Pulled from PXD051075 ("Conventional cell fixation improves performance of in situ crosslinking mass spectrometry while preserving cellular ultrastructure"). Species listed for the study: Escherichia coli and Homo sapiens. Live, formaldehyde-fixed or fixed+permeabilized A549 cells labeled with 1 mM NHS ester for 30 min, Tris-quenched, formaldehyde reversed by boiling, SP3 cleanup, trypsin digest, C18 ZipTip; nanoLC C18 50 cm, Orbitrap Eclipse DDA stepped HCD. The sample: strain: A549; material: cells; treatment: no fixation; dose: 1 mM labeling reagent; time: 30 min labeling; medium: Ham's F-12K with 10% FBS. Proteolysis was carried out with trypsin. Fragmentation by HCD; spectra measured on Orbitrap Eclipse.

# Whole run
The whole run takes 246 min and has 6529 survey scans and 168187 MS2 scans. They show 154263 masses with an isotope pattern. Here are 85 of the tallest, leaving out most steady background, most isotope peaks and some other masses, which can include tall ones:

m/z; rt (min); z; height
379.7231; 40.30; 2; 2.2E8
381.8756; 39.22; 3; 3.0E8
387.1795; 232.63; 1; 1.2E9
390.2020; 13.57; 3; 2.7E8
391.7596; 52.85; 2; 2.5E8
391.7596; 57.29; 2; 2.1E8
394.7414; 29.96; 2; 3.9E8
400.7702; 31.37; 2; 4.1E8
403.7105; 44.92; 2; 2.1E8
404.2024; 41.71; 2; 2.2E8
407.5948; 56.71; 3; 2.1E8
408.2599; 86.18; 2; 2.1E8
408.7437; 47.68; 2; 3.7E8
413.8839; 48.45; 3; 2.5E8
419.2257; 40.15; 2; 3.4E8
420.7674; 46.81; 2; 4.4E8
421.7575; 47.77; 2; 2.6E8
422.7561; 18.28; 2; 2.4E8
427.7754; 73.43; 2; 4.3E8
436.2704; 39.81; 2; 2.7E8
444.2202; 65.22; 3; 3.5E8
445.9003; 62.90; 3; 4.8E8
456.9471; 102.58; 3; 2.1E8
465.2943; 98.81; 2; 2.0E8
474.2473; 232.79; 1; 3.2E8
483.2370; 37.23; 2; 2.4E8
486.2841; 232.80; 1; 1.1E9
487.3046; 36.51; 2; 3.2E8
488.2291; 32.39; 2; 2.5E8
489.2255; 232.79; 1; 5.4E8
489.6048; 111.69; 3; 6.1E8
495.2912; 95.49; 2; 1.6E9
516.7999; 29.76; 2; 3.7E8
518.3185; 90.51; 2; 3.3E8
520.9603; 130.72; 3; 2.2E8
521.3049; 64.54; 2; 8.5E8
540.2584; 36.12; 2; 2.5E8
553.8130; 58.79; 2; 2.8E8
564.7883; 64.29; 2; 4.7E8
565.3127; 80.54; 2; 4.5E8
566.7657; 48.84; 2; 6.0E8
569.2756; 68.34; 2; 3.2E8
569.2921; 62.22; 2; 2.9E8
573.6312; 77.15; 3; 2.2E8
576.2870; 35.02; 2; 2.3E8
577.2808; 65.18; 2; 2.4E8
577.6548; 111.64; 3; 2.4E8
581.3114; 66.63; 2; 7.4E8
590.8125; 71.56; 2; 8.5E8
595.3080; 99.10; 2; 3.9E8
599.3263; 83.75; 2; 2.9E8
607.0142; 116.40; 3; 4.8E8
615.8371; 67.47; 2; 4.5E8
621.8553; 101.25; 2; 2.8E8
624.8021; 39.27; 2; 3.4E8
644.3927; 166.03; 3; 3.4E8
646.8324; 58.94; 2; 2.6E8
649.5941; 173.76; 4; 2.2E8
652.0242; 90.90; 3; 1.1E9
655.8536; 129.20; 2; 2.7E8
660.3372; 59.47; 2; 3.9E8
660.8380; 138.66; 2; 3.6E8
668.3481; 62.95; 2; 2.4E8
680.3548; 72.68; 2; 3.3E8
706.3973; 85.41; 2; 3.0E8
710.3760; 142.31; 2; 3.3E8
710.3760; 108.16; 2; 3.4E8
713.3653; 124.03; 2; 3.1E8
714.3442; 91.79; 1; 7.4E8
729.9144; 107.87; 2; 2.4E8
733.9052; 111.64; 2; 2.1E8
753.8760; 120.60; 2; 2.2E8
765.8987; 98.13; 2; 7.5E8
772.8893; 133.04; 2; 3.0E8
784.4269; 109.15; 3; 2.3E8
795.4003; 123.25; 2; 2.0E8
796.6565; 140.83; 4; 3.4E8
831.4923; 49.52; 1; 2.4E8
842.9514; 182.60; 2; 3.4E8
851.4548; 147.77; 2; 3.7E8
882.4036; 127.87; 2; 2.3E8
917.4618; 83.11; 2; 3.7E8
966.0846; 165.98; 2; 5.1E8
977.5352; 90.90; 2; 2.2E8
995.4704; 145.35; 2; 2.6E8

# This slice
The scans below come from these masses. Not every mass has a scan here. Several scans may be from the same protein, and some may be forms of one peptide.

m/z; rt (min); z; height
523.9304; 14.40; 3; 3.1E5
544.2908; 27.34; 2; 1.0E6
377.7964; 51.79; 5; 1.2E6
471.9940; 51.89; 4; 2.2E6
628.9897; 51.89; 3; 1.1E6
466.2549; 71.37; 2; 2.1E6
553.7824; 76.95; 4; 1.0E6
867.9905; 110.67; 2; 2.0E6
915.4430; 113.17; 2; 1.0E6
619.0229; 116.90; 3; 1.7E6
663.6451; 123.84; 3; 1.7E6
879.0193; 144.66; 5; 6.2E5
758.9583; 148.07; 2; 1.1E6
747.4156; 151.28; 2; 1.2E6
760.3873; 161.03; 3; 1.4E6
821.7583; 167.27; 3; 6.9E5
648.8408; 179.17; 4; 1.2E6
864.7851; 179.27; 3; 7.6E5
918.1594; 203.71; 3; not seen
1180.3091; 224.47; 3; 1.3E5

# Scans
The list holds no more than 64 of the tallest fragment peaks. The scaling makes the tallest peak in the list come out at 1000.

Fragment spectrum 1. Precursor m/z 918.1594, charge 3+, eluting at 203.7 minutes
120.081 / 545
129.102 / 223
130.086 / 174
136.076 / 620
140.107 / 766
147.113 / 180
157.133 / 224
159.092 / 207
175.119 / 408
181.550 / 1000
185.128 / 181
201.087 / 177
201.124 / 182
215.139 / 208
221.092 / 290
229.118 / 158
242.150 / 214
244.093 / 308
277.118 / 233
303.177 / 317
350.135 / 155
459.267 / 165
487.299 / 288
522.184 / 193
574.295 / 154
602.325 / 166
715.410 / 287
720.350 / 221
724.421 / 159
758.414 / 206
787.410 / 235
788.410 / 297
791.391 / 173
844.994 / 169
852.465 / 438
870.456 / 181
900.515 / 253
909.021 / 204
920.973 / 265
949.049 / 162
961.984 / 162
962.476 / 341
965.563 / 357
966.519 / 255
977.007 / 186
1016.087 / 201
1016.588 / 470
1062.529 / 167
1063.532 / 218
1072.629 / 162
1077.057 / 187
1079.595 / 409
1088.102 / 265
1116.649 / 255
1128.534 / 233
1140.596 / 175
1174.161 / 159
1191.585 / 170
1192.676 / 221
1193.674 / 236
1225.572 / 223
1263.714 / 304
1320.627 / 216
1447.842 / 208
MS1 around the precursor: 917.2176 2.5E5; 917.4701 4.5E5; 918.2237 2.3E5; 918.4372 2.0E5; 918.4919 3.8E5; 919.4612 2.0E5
Fragment annotation:
  175.119 y1 +R
  487.299 y5
  602.325 y6 +D
  715.410 y7 +L
  852.465 y8 +H
  966.519 y9 +N
  1079.595 y10 +L
  1192.676 y11 +L
  1263.714 y12 +A
  1447.842 y13 +K(prop)
  724.421 y13++
  844.994 y15++ +QL
  909.021 y16++ +Q
  965.563 y17++ +L
  1016.087 y18++ +T
  1072.629 y19++ +L
  221.092 b2 +YG
  350.135 b3 +E
  522.184 b5 +GD
  900.515 y16-NH3++
  244.093 int GEG
  136.076 imm. Y
  1016.588 y18++ M+1
  1193.674 y11 M+1
Leading candidate: YGEGDSLTLQQLK(prop)ALLNHLDVGVGR
Confidence: fairly high
Source protein: Metal cation symporter ZIP14 (SLC39A14, Q15043)

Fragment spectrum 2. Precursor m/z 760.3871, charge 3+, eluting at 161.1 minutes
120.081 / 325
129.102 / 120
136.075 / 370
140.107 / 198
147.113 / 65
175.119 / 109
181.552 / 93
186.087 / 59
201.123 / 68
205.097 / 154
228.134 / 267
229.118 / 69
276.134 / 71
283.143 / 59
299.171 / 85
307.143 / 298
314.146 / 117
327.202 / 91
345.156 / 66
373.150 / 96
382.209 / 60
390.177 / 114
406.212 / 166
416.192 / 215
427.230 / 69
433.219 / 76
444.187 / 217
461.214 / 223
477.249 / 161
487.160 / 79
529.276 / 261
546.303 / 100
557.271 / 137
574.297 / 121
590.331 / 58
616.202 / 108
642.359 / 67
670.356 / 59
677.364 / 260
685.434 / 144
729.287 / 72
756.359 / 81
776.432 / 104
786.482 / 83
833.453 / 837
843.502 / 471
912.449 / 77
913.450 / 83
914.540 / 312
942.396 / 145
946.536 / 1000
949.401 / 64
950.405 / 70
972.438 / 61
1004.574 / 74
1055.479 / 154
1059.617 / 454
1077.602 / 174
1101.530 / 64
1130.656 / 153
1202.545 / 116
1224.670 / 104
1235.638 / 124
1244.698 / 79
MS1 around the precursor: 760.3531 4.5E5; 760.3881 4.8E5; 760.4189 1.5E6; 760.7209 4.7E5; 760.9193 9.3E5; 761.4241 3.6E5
Fragment annotation:
  175.119 y1 +R
  685.434 y6
  786.482 y7 +T
  843.502 y8 +G
  914.540 y9 +A
  1077.602 y10 +Y
  1224.670 y11 +F
  228.134 b2 +VQ
  327.202 b3 +V
  942.396 b8
  1055.479 b9 +I
  1202.545 b10 +F
  487.160 int PNC(cam)D
  616.202 int PNC(cam)DE
  729.287 int PNC(cam)DEI
  120.081 imm. F
  136.075 imm. Y
Leading candidate: VQVPNC(cam)DEIFYAGTGNLLLR
Confidence: high
Source protein: Coatomer subunit alpha (COPA, P53621)
Probable second peptide in the scan: FGANAILGVSLAVC(cam)K (2+, m/z 760.42): y1 147.113, b2 205.097, b3 276.134, y2 307.143, b4 390.177, y3 406.212, b5 461.214, y4 477.249, b6 574.297, y5 590.331, y6 677.364, y7 776.432, y8 833.453, y9 946.536, y10 1059.617, y11 1130.656, y12 1244.698

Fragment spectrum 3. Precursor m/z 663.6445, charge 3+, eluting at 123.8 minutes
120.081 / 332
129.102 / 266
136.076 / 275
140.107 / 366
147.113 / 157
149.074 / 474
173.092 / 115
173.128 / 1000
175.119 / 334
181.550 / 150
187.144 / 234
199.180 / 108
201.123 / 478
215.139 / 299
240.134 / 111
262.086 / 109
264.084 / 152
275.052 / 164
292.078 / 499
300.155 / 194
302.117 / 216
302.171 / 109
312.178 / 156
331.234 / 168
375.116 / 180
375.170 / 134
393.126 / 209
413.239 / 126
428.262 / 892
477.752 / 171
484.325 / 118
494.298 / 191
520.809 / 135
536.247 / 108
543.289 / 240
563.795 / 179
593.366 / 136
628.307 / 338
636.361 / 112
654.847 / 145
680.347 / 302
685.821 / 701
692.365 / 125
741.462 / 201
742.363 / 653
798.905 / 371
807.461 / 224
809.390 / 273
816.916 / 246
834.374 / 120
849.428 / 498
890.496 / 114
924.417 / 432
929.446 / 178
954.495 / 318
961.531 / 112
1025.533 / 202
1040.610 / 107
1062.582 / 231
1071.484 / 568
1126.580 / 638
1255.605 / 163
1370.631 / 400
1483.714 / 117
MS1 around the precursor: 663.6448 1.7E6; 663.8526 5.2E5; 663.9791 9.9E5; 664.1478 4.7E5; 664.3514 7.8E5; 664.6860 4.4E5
Fragment annotation:
  175.119 y1 +R
  428.262 y4 +GPV
  543.289 y5 +D
  680.347 y6 +H
  809.390 y7 +E
  924.417 y8 +D
  1071.484 y9 +F
  536.247 y9++
  1255.605 y10 +K(prop)
  628.307 y10++
  1370.631 y11 +D
  685.821 y11++
  1483.714 y12 +I
  742.363 y12++
  798.905 y13++ +L
  849.428 y14++ +T
  929.446 y15++ +C(cam)
  292.078 b2 +MC(cam)
  393.126 b3 +T
  375.116 b3-H2O
  264.084 a2
  187.144 int TL-CO
  215.139 int TL
  262.086 int C(cam)T
  300.155 int DK(prop)
  375.170 int C(cam)TL
  413.239 int IDK(prop)
  120.081 imm. F
Leading candidate: MC(cam)TLIDK(prop)FDEHDGPVR
Confidence: fairly high
Source protein: Coatomer subunit alpha (COPA, P53621)

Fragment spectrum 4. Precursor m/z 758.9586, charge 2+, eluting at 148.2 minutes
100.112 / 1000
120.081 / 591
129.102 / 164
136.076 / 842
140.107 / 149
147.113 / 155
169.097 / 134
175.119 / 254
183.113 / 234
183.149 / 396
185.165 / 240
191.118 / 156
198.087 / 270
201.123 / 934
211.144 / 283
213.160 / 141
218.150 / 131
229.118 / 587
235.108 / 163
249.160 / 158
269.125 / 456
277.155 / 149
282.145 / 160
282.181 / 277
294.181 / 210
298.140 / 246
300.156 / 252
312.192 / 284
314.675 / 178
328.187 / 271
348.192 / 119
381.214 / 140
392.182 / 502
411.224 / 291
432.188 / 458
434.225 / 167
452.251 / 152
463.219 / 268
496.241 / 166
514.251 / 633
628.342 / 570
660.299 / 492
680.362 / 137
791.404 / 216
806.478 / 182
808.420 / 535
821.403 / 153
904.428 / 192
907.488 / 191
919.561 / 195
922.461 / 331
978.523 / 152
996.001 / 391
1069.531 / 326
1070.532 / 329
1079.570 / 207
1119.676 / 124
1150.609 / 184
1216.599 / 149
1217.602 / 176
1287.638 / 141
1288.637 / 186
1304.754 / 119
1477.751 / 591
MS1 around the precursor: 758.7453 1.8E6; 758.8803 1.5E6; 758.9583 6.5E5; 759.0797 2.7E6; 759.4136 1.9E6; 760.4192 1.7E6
Fragment annotation:
  147.113 y1 +K
  806.478 y6
  919.561 y7 +I
  1119.676 y9 +SI
  1304.754 y11 +GQ
  213.160 b2 +LV
  129.102 y1-H2O
  381.214 b4-NH3
  185.165 a2
  136.076 imm. Y
Leading candidate: LVGQSIIAYLQK(prop)K
Confidence: low
Source protein: Coatomer subunit alpha (COPA, P53621), if the peptide is right

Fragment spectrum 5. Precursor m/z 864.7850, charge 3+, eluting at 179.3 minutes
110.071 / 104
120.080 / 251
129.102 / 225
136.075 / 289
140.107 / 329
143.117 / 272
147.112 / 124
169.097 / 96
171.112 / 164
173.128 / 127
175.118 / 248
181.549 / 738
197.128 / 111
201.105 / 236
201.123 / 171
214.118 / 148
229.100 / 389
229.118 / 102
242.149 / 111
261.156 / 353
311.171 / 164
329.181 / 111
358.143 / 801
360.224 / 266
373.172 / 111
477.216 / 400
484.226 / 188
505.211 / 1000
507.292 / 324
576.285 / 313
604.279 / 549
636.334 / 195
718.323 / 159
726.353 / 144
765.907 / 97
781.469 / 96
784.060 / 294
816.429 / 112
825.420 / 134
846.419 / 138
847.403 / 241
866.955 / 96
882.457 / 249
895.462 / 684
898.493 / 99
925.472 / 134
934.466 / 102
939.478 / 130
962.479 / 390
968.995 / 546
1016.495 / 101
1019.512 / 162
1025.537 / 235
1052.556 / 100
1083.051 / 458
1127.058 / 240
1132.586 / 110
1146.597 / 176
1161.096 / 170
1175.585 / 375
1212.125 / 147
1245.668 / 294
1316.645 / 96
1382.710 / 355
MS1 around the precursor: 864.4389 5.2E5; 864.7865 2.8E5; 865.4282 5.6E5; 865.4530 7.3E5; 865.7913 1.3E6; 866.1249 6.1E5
Fragment annotation:
  175.118 y1 +R
  484.226 y4 +GHD
  726.353 y6 +LE
  825.420 y7 +V
  962.479 y8 +H
  1146.597 y9 +K(prop)
  1245.668 y10 +V
  765.907 y13++ +DAV
  816.429 y14++ +T
  866.955 y15++ +T
  895.462 y16++ +G
  968.995 y17++ +F
  1025.537 y18++ +L
  1083.051 y19++ +D
  1132.586 y20++ +V
  1161.096 y21++ +G
  171.112 b2 +GI
  329.181 b4 +TG
  311.171 b4-H2O
  143.117 a2
  373.172 int TGVD
  110.071 imm. H
  120.080 imm. F
Leading candidate: GITGVDLFGTTDAVVK(prop)HVLEGHDR
Confidence: fairly high
Source protein: Coatomer subunit alpha (COPA, P53621)

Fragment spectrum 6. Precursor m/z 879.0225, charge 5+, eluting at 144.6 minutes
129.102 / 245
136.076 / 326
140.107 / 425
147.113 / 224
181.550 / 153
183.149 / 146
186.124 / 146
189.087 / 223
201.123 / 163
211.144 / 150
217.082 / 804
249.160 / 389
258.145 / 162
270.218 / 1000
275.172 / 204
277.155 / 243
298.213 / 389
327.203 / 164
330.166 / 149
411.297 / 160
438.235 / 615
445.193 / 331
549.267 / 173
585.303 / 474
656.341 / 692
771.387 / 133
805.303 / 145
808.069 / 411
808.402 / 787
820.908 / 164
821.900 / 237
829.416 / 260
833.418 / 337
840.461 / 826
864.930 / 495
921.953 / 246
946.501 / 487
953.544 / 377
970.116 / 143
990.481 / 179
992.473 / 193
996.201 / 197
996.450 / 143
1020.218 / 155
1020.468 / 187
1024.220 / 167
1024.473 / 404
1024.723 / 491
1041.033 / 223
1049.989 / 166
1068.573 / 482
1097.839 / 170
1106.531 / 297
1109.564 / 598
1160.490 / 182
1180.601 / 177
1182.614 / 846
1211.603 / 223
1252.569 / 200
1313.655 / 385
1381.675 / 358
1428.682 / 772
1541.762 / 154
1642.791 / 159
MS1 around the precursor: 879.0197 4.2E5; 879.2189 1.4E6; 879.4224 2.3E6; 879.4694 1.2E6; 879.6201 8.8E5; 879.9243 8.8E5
Fragment annotation:
  864.930 y14++
  921.953 y15++ +N
  990.481 y16++ +H
  1097.839 y27+++
  298.213 b2 +K(prop)I
  411.297 b3 +L
  1180.601 b10-NH3
  270.218 a2
  136.076 imm. Y
Leading candidate: K(prop)ILSAC(cam)EKNPTDAYQLNYDMHNPFDIC(cam)AASYRPIYR
Confidence: low
Source protein: Coatomer subunit alpha (COPA, P53621), if the peptide is right

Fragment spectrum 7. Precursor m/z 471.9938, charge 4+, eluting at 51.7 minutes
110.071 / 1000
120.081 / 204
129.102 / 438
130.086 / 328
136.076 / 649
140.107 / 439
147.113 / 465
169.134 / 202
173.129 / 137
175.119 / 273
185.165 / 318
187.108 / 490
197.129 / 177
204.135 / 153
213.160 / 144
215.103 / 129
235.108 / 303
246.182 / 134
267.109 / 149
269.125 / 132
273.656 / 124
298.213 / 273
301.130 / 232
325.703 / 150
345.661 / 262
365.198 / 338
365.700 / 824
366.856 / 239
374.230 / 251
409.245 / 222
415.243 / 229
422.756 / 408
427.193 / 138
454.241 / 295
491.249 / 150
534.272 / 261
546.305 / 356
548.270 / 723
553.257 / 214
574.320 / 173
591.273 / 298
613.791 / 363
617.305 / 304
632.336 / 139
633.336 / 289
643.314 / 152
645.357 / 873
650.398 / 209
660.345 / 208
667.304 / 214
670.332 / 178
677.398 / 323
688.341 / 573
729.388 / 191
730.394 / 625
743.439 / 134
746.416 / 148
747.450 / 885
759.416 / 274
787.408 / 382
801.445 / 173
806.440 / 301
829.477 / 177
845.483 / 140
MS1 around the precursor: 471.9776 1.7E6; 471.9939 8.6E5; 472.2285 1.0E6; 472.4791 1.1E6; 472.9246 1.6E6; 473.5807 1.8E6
Fragment annotation:
  147.113 y1 +K
  246.182 y2 +V
  409.245 y3 +Y
  546.305 y4 +H
  273.656 y4++
  366.856 y9+++
  454.241 b4
  617.305 b5 +Y
  688.341 b6 +A
  787.408 b7 +V
  491.249 b9++ +HG
  548.270 b10++ +N
  613.791 b11++ +M
  670.332 b12++ +L
  129.102 y1-H2O
  130.086 y1-NH3
  269.125 b2-NH3
  660.345 a6
  759.416 a7
  110.071 imm. H
  136.076 imm. Y
Leading candidate: ERPAYAVHGNMLHYVK
Confidence: high
Source protein: Coatomer subunit alpha (COPA, P53621)

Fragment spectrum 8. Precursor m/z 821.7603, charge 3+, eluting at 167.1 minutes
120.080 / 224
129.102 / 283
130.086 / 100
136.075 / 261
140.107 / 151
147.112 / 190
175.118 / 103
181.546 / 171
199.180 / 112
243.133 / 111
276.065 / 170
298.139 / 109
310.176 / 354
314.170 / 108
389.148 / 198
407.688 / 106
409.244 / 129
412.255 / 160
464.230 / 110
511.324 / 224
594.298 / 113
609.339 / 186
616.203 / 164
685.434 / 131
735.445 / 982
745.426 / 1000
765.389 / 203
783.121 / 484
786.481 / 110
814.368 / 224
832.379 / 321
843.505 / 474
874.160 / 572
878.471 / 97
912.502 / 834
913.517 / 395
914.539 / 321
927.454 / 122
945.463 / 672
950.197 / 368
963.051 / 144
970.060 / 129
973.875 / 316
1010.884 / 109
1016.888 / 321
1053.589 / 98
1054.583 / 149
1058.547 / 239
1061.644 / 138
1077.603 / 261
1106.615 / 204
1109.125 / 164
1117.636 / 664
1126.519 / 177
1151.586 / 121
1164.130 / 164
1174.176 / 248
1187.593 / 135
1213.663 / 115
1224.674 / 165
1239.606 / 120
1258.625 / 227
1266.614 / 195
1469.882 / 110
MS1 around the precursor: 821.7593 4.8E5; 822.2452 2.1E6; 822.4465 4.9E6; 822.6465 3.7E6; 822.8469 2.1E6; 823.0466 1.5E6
Against scan 2, the neutral mass is about 184.12 Da heavier. Shared peaks include that scan's y1, y6, y7, y8, y9, y10 and y11. Shifted by that mass: scan 2's b2 to 412.255 (b3 here), b3 to 511.324 (b4 here), b8 to 1126.519 (b9 here), b9 to 1239.606 (b10 here).
Fragment annotation:
  175.118 y1 +R
  685.434 y6
  786.481 y7 +T
  843.505 y8 +G
  914.539 y9 +A
  1077.603 y10 +Y
  1224.674 y11 +F
  412.255 b3 +K(prop)VQ
  511.324 b4 +V
  1126.519 b9
  1239.606 b10 +I
  120.080 imm. F
  136.075 imm. Y
Leading candidate: K(prop)VQVPNC(cam)DEIFYAGTGNLLLR
Confidence: medium
Source protein: Coatomer subunit alpha (COPA, P53621), if the peptide is right

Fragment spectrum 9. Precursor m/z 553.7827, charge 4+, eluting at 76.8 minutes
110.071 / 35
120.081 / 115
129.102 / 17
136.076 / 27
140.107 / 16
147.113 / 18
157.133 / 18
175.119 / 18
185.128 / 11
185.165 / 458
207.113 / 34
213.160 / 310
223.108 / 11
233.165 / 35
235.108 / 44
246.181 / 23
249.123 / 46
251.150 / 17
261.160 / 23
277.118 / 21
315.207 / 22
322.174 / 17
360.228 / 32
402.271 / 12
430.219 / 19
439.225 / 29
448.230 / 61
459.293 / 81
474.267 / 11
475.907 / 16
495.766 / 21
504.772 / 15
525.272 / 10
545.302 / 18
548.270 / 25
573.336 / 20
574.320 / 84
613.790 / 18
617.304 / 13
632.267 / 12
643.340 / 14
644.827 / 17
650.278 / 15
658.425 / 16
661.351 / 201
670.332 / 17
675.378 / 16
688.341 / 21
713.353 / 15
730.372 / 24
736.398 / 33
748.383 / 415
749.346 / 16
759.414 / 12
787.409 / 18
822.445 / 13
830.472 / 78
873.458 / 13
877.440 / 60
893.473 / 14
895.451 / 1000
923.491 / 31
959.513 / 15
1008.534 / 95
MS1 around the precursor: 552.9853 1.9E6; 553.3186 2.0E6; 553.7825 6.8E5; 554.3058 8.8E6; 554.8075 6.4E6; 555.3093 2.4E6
Fragment annotation:
  175.119 y1 +R
  474.267 y3 +K(prop)D
  573.336 y4 +V
  736.398 y5 +Y
  873.458 y6 +H
  644.827 y10++
  430.219 y10+++
  713.353 y11++ +H
  475.907 y11+++
  617.304 b5
  688.341 b6 +A
  787.409 b7 +V
  548.270 b10++ +HGN
  613.790 b11++ +M
  670.332 b12++ +L
  759.414 a7
  110.071 imm. H
  136.076 imm. Y
Leading candidate: ERPAYAVHGNMLHYVK(prop)DR
Confidence: low
Source protein: Coatomer subunit alpha (COPA, P53621), if the peptide is right

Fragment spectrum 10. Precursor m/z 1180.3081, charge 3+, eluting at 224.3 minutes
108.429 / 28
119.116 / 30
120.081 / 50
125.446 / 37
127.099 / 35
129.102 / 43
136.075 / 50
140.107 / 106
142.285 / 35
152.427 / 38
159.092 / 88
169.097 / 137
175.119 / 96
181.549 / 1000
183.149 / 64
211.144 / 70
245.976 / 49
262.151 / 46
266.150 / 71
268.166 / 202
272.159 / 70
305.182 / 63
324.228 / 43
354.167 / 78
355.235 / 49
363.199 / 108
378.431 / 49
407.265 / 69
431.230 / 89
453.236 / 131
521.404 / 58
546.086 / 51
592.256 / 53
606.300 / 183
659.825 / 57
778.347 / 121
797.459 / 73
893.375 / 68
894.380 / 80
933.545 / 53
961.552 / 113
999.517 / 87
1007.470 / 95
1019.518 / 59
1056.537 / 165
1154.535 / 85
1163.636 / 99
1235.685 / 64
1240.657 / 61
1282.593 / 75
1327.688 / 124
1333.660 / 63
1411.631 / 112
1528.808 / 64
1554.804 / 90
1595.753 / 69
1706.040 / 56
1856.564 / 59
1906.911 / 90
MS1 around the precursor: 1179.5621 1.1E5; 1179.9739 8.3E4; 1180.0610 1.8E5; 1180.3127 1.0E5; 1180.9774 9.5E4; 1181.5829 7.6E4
Fragment annotation:
  305.182 y3 +ASK
  999.517 y9
  1056.537 y10 +G
  1240.657 y11 +K(prop)
  1327.688 y12 +S
  355.235 b3 +LLQ
  961.552 b9
  129.102 y1-H2O
  120.081 imm. F
  159.092 imm. W
Leading candidate: LLQPPAPIMPLDTNWPLLTVSK(prop)GFFEGTIASK at M+1
Confidence: low
Source protein: Coatomer subunit alpha (COPA, P53621), if the peptide is right

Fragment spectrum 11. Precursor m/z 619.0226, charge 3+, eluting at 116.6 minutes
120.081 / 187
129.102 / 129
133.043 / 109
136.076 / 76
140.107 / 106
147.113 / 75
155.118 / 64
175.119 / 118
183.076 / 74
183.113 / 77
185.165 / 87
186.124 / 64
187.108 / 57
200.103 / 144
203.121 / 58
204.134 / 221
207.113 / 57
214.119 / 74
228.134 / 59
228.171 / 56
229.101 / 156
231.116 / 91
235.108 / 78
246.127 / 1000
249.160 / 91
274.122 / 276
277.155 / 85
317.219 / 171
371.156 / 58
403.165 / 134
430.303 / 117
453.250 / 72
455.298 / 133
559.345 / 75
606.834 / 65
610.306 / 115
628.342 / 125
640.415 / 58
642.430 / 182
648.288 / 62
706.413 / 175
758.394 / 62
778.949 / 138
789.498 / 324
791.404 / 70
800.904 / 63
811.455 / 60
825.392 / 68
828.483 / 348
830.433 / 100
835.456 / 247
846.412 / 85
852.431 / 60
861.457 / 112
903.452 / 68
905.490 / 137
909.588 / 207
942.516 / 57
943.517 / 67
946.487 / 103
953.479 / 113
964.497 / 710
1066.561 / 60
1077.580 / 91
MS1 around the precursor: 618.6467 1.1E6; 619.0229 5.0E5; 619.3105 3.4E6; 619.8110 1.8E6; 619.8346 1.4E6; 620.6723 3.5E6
Fragment annotation:
  175.119 y1 +R
  642.430 y5
  789.498 y6 +F
  778.949 y14++
  828.483 y15++ +V
  200.103 b2 +AQ
  852.431 b9
  953.479 b10 +T
  1066.561 b11 +I
  183.076 b2-NH3
  120.081 imm. F
Leading candidate: AQVARPGGDTIFGK(prop)IIR
Confidence: low
Source protein: Adenosine 5'-monophosphoramidase HINT1 (HINT1, P49773), if the peptide is right

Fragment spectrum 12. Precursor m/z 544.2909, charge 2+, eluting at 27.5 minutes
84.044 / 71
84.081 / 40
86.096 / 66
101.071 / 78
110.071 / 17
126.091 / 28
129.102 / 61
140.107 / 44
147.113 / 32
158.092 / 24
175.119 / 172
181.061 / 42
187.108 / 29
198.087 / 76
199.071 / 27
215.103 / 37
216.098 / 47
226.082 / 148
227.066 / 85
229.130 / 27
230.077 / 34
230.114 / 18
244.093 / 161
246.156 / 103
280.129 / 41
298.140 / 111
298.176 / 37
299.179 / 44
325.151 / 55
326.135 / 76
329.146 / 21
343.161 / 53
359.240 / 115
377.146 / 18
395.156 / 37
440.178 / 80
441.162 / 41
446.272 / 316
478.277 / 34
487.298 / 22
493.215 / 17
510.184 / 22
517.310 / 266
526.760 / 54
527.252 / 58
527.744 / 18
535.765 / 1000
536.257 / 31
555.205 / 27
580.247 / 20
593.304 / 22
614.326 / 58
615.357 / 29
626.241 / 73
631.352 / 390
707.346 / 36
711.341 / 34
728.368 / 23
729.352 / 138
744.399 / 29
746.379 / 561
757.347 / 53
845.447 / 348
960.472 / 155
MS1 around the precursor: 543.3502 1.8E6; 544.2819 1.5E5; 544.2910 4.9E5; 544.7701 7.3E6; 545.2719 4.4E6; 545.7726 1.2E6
Fragment annotation:
  175.119 y1 +R
  359.240 y2 +K(prop)
  487.298 y3 +Q
  615.357 y4 +Q
  744.399 y5 +E
  158.092 y1-NH3
  84.044 imm. E-H2O
  86.096 imm. L/I
  101.071 imm. Q
Leading candidate: ETLEQQK(prop)R
Confidence: very low
Other candidates: ELTEQQK(prop)R (very low)
Source protein: Coatomer subunit alpha (COPA, P53621), if the peptide is right

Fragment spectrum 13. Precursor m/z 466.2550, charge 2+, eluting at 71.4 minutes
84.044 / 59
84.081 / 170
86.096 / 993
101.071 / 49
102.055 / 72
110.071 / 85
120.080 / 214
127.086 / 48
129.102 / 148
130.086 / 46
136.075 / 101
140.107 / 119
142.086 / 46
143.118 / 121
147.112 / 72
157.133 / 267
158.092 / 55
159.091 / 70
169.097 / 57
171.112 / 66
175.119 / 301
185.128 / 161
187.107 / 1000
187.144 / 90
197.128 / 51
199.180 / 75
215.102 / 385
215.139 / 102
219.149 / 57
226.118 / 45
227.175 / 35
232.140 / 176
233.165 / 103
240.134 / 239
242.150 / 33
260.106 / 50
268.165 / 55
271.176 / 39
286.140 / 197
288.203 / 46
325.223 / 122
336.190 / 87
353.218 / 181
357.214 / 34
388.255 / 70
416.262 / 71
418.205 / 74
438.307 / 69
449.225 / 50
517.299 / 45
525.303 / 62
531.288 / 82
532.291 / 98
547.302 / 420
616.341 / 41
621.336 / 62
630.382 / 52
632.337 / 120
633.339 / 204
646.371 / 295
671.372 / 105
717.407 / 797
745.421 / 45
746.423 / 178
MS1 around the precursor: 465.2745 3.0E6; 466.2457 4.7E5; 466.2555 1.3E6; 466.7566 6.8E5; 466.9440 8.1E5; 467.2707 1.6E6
Fragment annotation:
  175.119 y1 +R
  288.203 y2 +L
  416.262 y3 +Q
  547.302 y4 +M
  646.371 y5 +V
  717.407 y6 +A
  215.102 b2 +DV
  286.140 b3 +A
  158.092 y1-NH3
  271.176 y2-NH3
  187.107 a2
  143.118 int VA-CO
  171.112 int VA
  242.150 int QL
  260.106 int MQ
  84.044 imm. Q-NH3
  86.096 imm. L/I
  101.071 imm. Q
Leading candidate: DVAVMQLR
Confidence: high
Source protein: Coatomer subunit alpha (COPA, P53621)
Probable second peptide in the scan: ALLTLADGR (2+, m/z 465.27): b2 185.128, y2 232.140, y4 418.205, y5 531.288, y6 632.337, y7 745.421

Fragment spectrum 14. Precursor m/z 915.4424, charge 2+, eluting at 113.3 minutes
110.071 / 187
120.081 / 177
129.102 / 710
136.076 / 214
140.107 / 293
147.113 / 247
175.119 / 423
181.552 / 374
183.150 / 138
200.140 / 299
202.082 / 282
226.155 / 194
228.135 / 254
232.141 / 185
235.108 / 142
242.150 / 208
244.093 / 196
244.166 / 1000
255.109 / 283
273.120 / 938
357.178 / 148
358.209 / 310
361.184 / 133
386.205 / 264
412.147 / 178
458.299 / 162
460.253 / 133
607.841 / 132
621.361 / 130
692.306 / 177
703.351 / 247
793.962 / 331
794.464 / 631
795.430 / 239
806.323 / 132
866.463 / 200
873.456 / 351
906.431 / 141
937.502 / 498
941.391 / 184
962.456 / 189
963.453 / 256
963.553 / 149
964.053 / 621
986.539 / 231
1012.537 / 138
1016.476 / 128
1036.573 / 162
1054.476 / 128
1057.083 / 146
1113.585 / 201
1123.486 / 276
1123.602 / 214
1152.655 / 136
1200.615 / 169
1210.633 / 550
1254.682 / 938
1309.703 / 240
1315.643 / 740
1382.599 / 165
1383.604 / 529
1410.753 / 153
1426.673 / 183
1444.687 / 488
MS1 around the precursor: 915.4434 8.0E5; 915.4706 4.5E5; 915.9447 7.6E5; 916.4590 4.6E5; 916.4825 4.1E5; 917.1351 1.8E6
Fragment annotation:
  147.113 y1 +K
  244.166 y2 +P
  458.299 y4 +TI
  621.361 y5 +Y
  1012.537 y8 +YDL
  1113.585 y9 +T
  1200.615 y10 +S
  1315.643 y11 +N(deam)
  1444.687 y12 +E
  273.120 b3 +ASN
  386.205 b4 +L
  129.102 y1-H2O
  226.155 y2-H2O
  1426.673 y12-H2O
  255.109 b3-H2O
  358.209 a4
  357.178 int NLE
  136.076 imm. Y
Leading candidate: ASNLEN(deam)STYDLYTIPK
Confidence: high
Source protein: Coatomer subunit alpha (COPA, P53621)

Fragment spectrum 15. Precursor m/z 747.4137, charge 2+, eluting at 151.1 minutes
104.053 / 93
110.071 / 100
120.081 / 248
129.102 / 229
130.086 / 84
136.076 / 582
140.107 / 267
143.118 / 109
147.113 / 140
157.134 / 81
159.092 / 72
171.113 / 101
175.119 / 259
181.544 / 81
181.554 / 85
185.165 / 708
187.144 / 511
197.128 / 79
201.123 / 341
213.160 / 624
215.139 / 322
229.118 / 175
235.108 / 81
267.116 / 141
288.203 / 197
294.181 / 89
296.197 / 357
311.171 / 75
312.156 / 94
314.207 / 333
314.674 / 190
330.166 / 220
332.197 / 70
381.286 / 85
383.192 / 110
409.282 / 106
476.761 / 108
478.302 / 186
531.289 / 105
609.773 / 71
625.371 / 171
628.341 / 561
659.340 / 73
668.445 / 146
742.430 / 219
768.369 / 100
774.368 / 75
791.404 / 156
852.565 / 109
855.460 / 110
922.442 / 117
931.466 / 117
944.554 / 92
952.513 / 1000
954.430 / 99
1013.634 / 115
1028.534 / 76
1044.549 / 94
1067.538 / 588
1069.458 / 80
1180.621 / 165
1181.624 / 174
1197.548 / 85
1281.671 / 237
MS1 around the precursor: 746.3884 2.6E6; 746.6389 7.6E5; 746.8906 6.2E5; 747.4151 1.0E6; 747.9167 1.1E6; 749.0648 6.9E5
Fragment annotation:
  147.113 y1 +K
  294.181 y2 +F
  478.302 y3 +K(prop)
  625.371 y4 +F
  855.460 y6 +TE
  952.513 y7 +P
  476.761 y7++
  1067.538 y8 +D
  1180.621 y9 +I
  1281.671 y10 +T
  213.160 b2 +VL
  314.207 b3 +T
  129.102 y1-H2O
  130.086 y1-NH3
  296.197 b3-H2O
  409.282 b4-H2O
  185.165 a2
  187.144 int LT-CO
  197.128 int LT-H2O
  201.123 int ID-CO
  215.139 int LT
  229.118 int ID
  312.156 int TID-H2O
  330.166 int TID
  332.197 int FK(prop)
  659.340 int PTEFK(prop)
  120.081 imm. F
  1181.624 y9 M+1
Leading candidate: VLTIDPTEFK(prop)FK
Confidence: fairly high
Source protein: Coatomer subunit alpha (COPA, P53621)

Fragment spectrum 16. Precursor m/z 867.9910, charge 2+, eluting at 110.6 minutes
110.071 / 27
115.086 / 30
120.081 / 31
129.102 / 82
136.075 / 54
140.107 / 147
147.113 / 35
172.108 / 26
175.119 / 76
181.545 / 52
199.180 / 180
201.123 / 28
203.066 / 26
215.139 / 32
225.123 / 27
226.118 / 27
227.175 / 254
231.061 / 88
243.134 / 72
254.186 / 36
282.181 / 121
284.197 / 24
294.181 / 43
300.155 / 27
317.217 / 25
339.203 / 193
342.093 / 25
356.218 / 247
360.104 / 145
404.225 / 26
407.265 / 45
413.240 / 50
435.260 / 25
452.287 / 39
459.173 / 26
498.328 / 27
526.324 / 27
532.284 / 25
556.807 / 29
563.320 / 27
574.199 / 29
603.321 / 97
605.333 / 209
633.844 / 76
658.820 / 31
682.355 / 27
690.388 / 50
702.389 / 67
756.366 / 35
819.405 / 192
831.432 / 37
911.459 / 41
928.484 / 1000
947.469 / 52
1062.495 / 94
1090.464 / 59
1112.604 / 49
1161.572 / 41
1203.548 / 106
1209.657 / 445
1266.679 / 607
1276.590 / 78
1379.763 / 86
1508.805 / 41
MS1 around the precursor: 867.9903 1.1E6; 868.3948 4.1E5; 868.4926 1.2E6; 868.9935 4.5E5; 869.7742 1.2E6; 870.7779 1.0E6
Fragment annotation:
  175.119 y1 +R
  404.225 y3 +QT
  532.284 y4 +Q
  603.321 y5 +A
  702.389 y6 +V
  831.432 y7 +E
  928.484 y8 +P
  1112.604 y9 +K(prop)
  556.807 y9++
  1209.657 y10 +P
  605.333 y10++
  1266.679 y11 +G
  633.844 y11++
  1379.763 y12 +L
  690.388 y12++
  1508.805 y13 +E
  227.175 b2 +LL
  356.218 b3 +E
  526.324 b5 +LG
  911.459 y8-NH3
  199.180 a2
  498.328 a5
  215.139 int LE-CO
  225.123 int LE-H2O
  243.134 int LE
  254.186 int PK(prop)-CO
  282.181 int PK(prop)
  300.155 int ELG
  339.203 int GPK(prop)
  413.240 int LELG
  452.287 int LGPK(prop)
Leading candidate: LLELGPK(prop)PEVAQQTR
Confidence: fairly high
Source protein: Coatomer subunit alpha (COPA, P53621)

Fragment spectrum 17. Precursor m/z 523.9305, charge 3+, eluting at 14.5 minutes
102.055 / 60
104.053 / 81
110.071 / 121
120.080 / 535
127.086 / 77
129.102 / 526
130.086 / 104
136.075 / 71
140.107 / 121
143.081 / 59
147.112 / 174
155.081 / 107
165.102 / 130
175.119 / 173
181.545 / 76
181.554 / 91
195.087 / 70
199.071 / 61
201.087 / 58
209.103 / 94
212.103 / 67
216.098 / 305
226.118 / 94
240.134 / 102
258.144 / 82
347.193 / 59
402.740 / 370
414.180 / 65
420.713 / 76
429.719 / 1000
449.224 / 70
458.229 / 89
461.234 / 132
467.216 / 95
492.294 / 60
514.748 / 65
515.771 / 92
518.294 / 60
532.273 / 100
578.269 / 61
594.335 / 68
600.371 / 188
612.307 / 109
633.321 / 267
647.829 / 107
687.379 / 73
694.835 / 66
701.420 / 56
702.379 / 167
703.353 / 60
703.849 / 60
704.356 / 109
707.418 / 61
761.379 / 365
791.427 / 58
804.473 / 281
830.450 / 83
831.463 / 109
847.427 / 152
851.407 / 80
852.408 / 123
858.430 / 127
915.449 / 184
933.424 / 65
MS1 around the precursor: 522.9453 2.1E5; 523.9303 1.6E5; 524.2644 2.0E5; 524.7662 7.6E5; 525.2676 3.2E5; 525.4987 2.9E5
Fragment annotation:
  147.112 y1 +K
  347.193 y3 +AE
  702.379 y6 +GNK(prop)
  830.450 y7 +Q
  612.307 b10++
  647.829 b11++ +A
  129.102 y1-H2O
  130.086 y1-NH3
  258.144 y2-H2O
  703.353 y12-NH3++
  467.216 b4-NH3
  102.055 imm. E
  110.071 imm. H
  120.080 imm. F
  703.849 y12-NH3++ M+1
Leading candidate: FQAHQQQGNK(prop)AEK
Confidence: low
Source protein: Guanine nucleotide-exchange factor SEC12 (PREB, Q9HCU5), if the peptide is right

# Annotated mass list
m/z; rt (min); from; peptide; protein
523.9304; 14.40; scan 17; FQAHQQQGNK(prop)AEK (only a guess); PREB, if the peptide is right
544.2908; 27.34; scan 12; ETLEQQK(prop)R (only a guess); COPA, if the peptide is right
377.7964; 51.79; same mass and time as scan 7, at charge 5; ERPAYAVHGNMLHYVK; COPA
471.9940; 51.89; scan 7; ERPAYAVHGNMLHYVK; COPA
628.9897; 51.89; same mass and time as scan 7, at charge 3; ERPAYAVHGNMLHYVK; COPA
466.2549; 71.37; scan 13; DVAVMQLR; COPA
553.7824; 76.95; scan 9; ERPAYAVHGNMLHYVK(prop)DR (only a guess); COPA, if the peptide is right
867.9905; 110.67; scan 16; LLELGPK(prop)PEVAQQTR; COPA
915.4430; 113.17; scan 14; ASNLEN(deam)STYDLYTIPK; COPA
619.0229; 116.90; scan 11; AQVARPGGDTIFGK(prop)IIR (only a guess); HINT1, if the peptide is right
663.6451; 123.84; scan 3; MC(cam)TLIDK(prop)FDEHDGPVR; COPA
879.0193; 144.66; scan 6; K(prop)ILSAC(cam)EKNPTDAYQLNYDMHNPFDIC(cam)AASYRPIYR (only a guess); COPA, if the peptide is right
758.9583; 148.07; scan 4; LVGQSIIAYLQK(prop)K (only a guess); COPA, if the peptide is right
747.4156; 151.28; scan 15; VLTIDPTEFK(prop)FK; COPA
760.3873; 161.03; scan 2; VQVPNC(cam)DEIFYAGTGNLLLR; COPA
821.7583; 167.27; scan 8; K(prop)VQVPNC(cam)DEIFYAGTGNLLLR (uncertain); COPA, if the peptide is right
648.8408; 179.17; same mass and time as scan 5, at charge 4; GITGVDLFGTTDAVVK(prop)HVLEGHDR; COPA
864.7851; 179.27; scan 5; GITGVDLFGTTDAVVK(prop)HVLEGHDR; COPA
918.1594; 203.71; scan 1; YGEGDSLTLQQLK(prop)ALLNHLDVGVGR; SLC39A14
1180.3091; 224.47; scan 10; LLQPPAPIMPLDTNWPLLTVSK(prop)GFFEGTIASK at M+1 (only a guess); COPA, if the peptide is right

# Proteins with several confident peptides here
- Scans 2, 3, 5, 7, 13, 14, 15 and 16: 8 peptides of Coatomer subunit alpha (COPA, P53621). These scans cover residues 40-55, 183-206, 322-337, 351-358, 383-398, 448-467, 589-600 and 1128-1142 of its 1224 residues. Scans 4, 6, 8, 9, 10 and 12 may belong here too.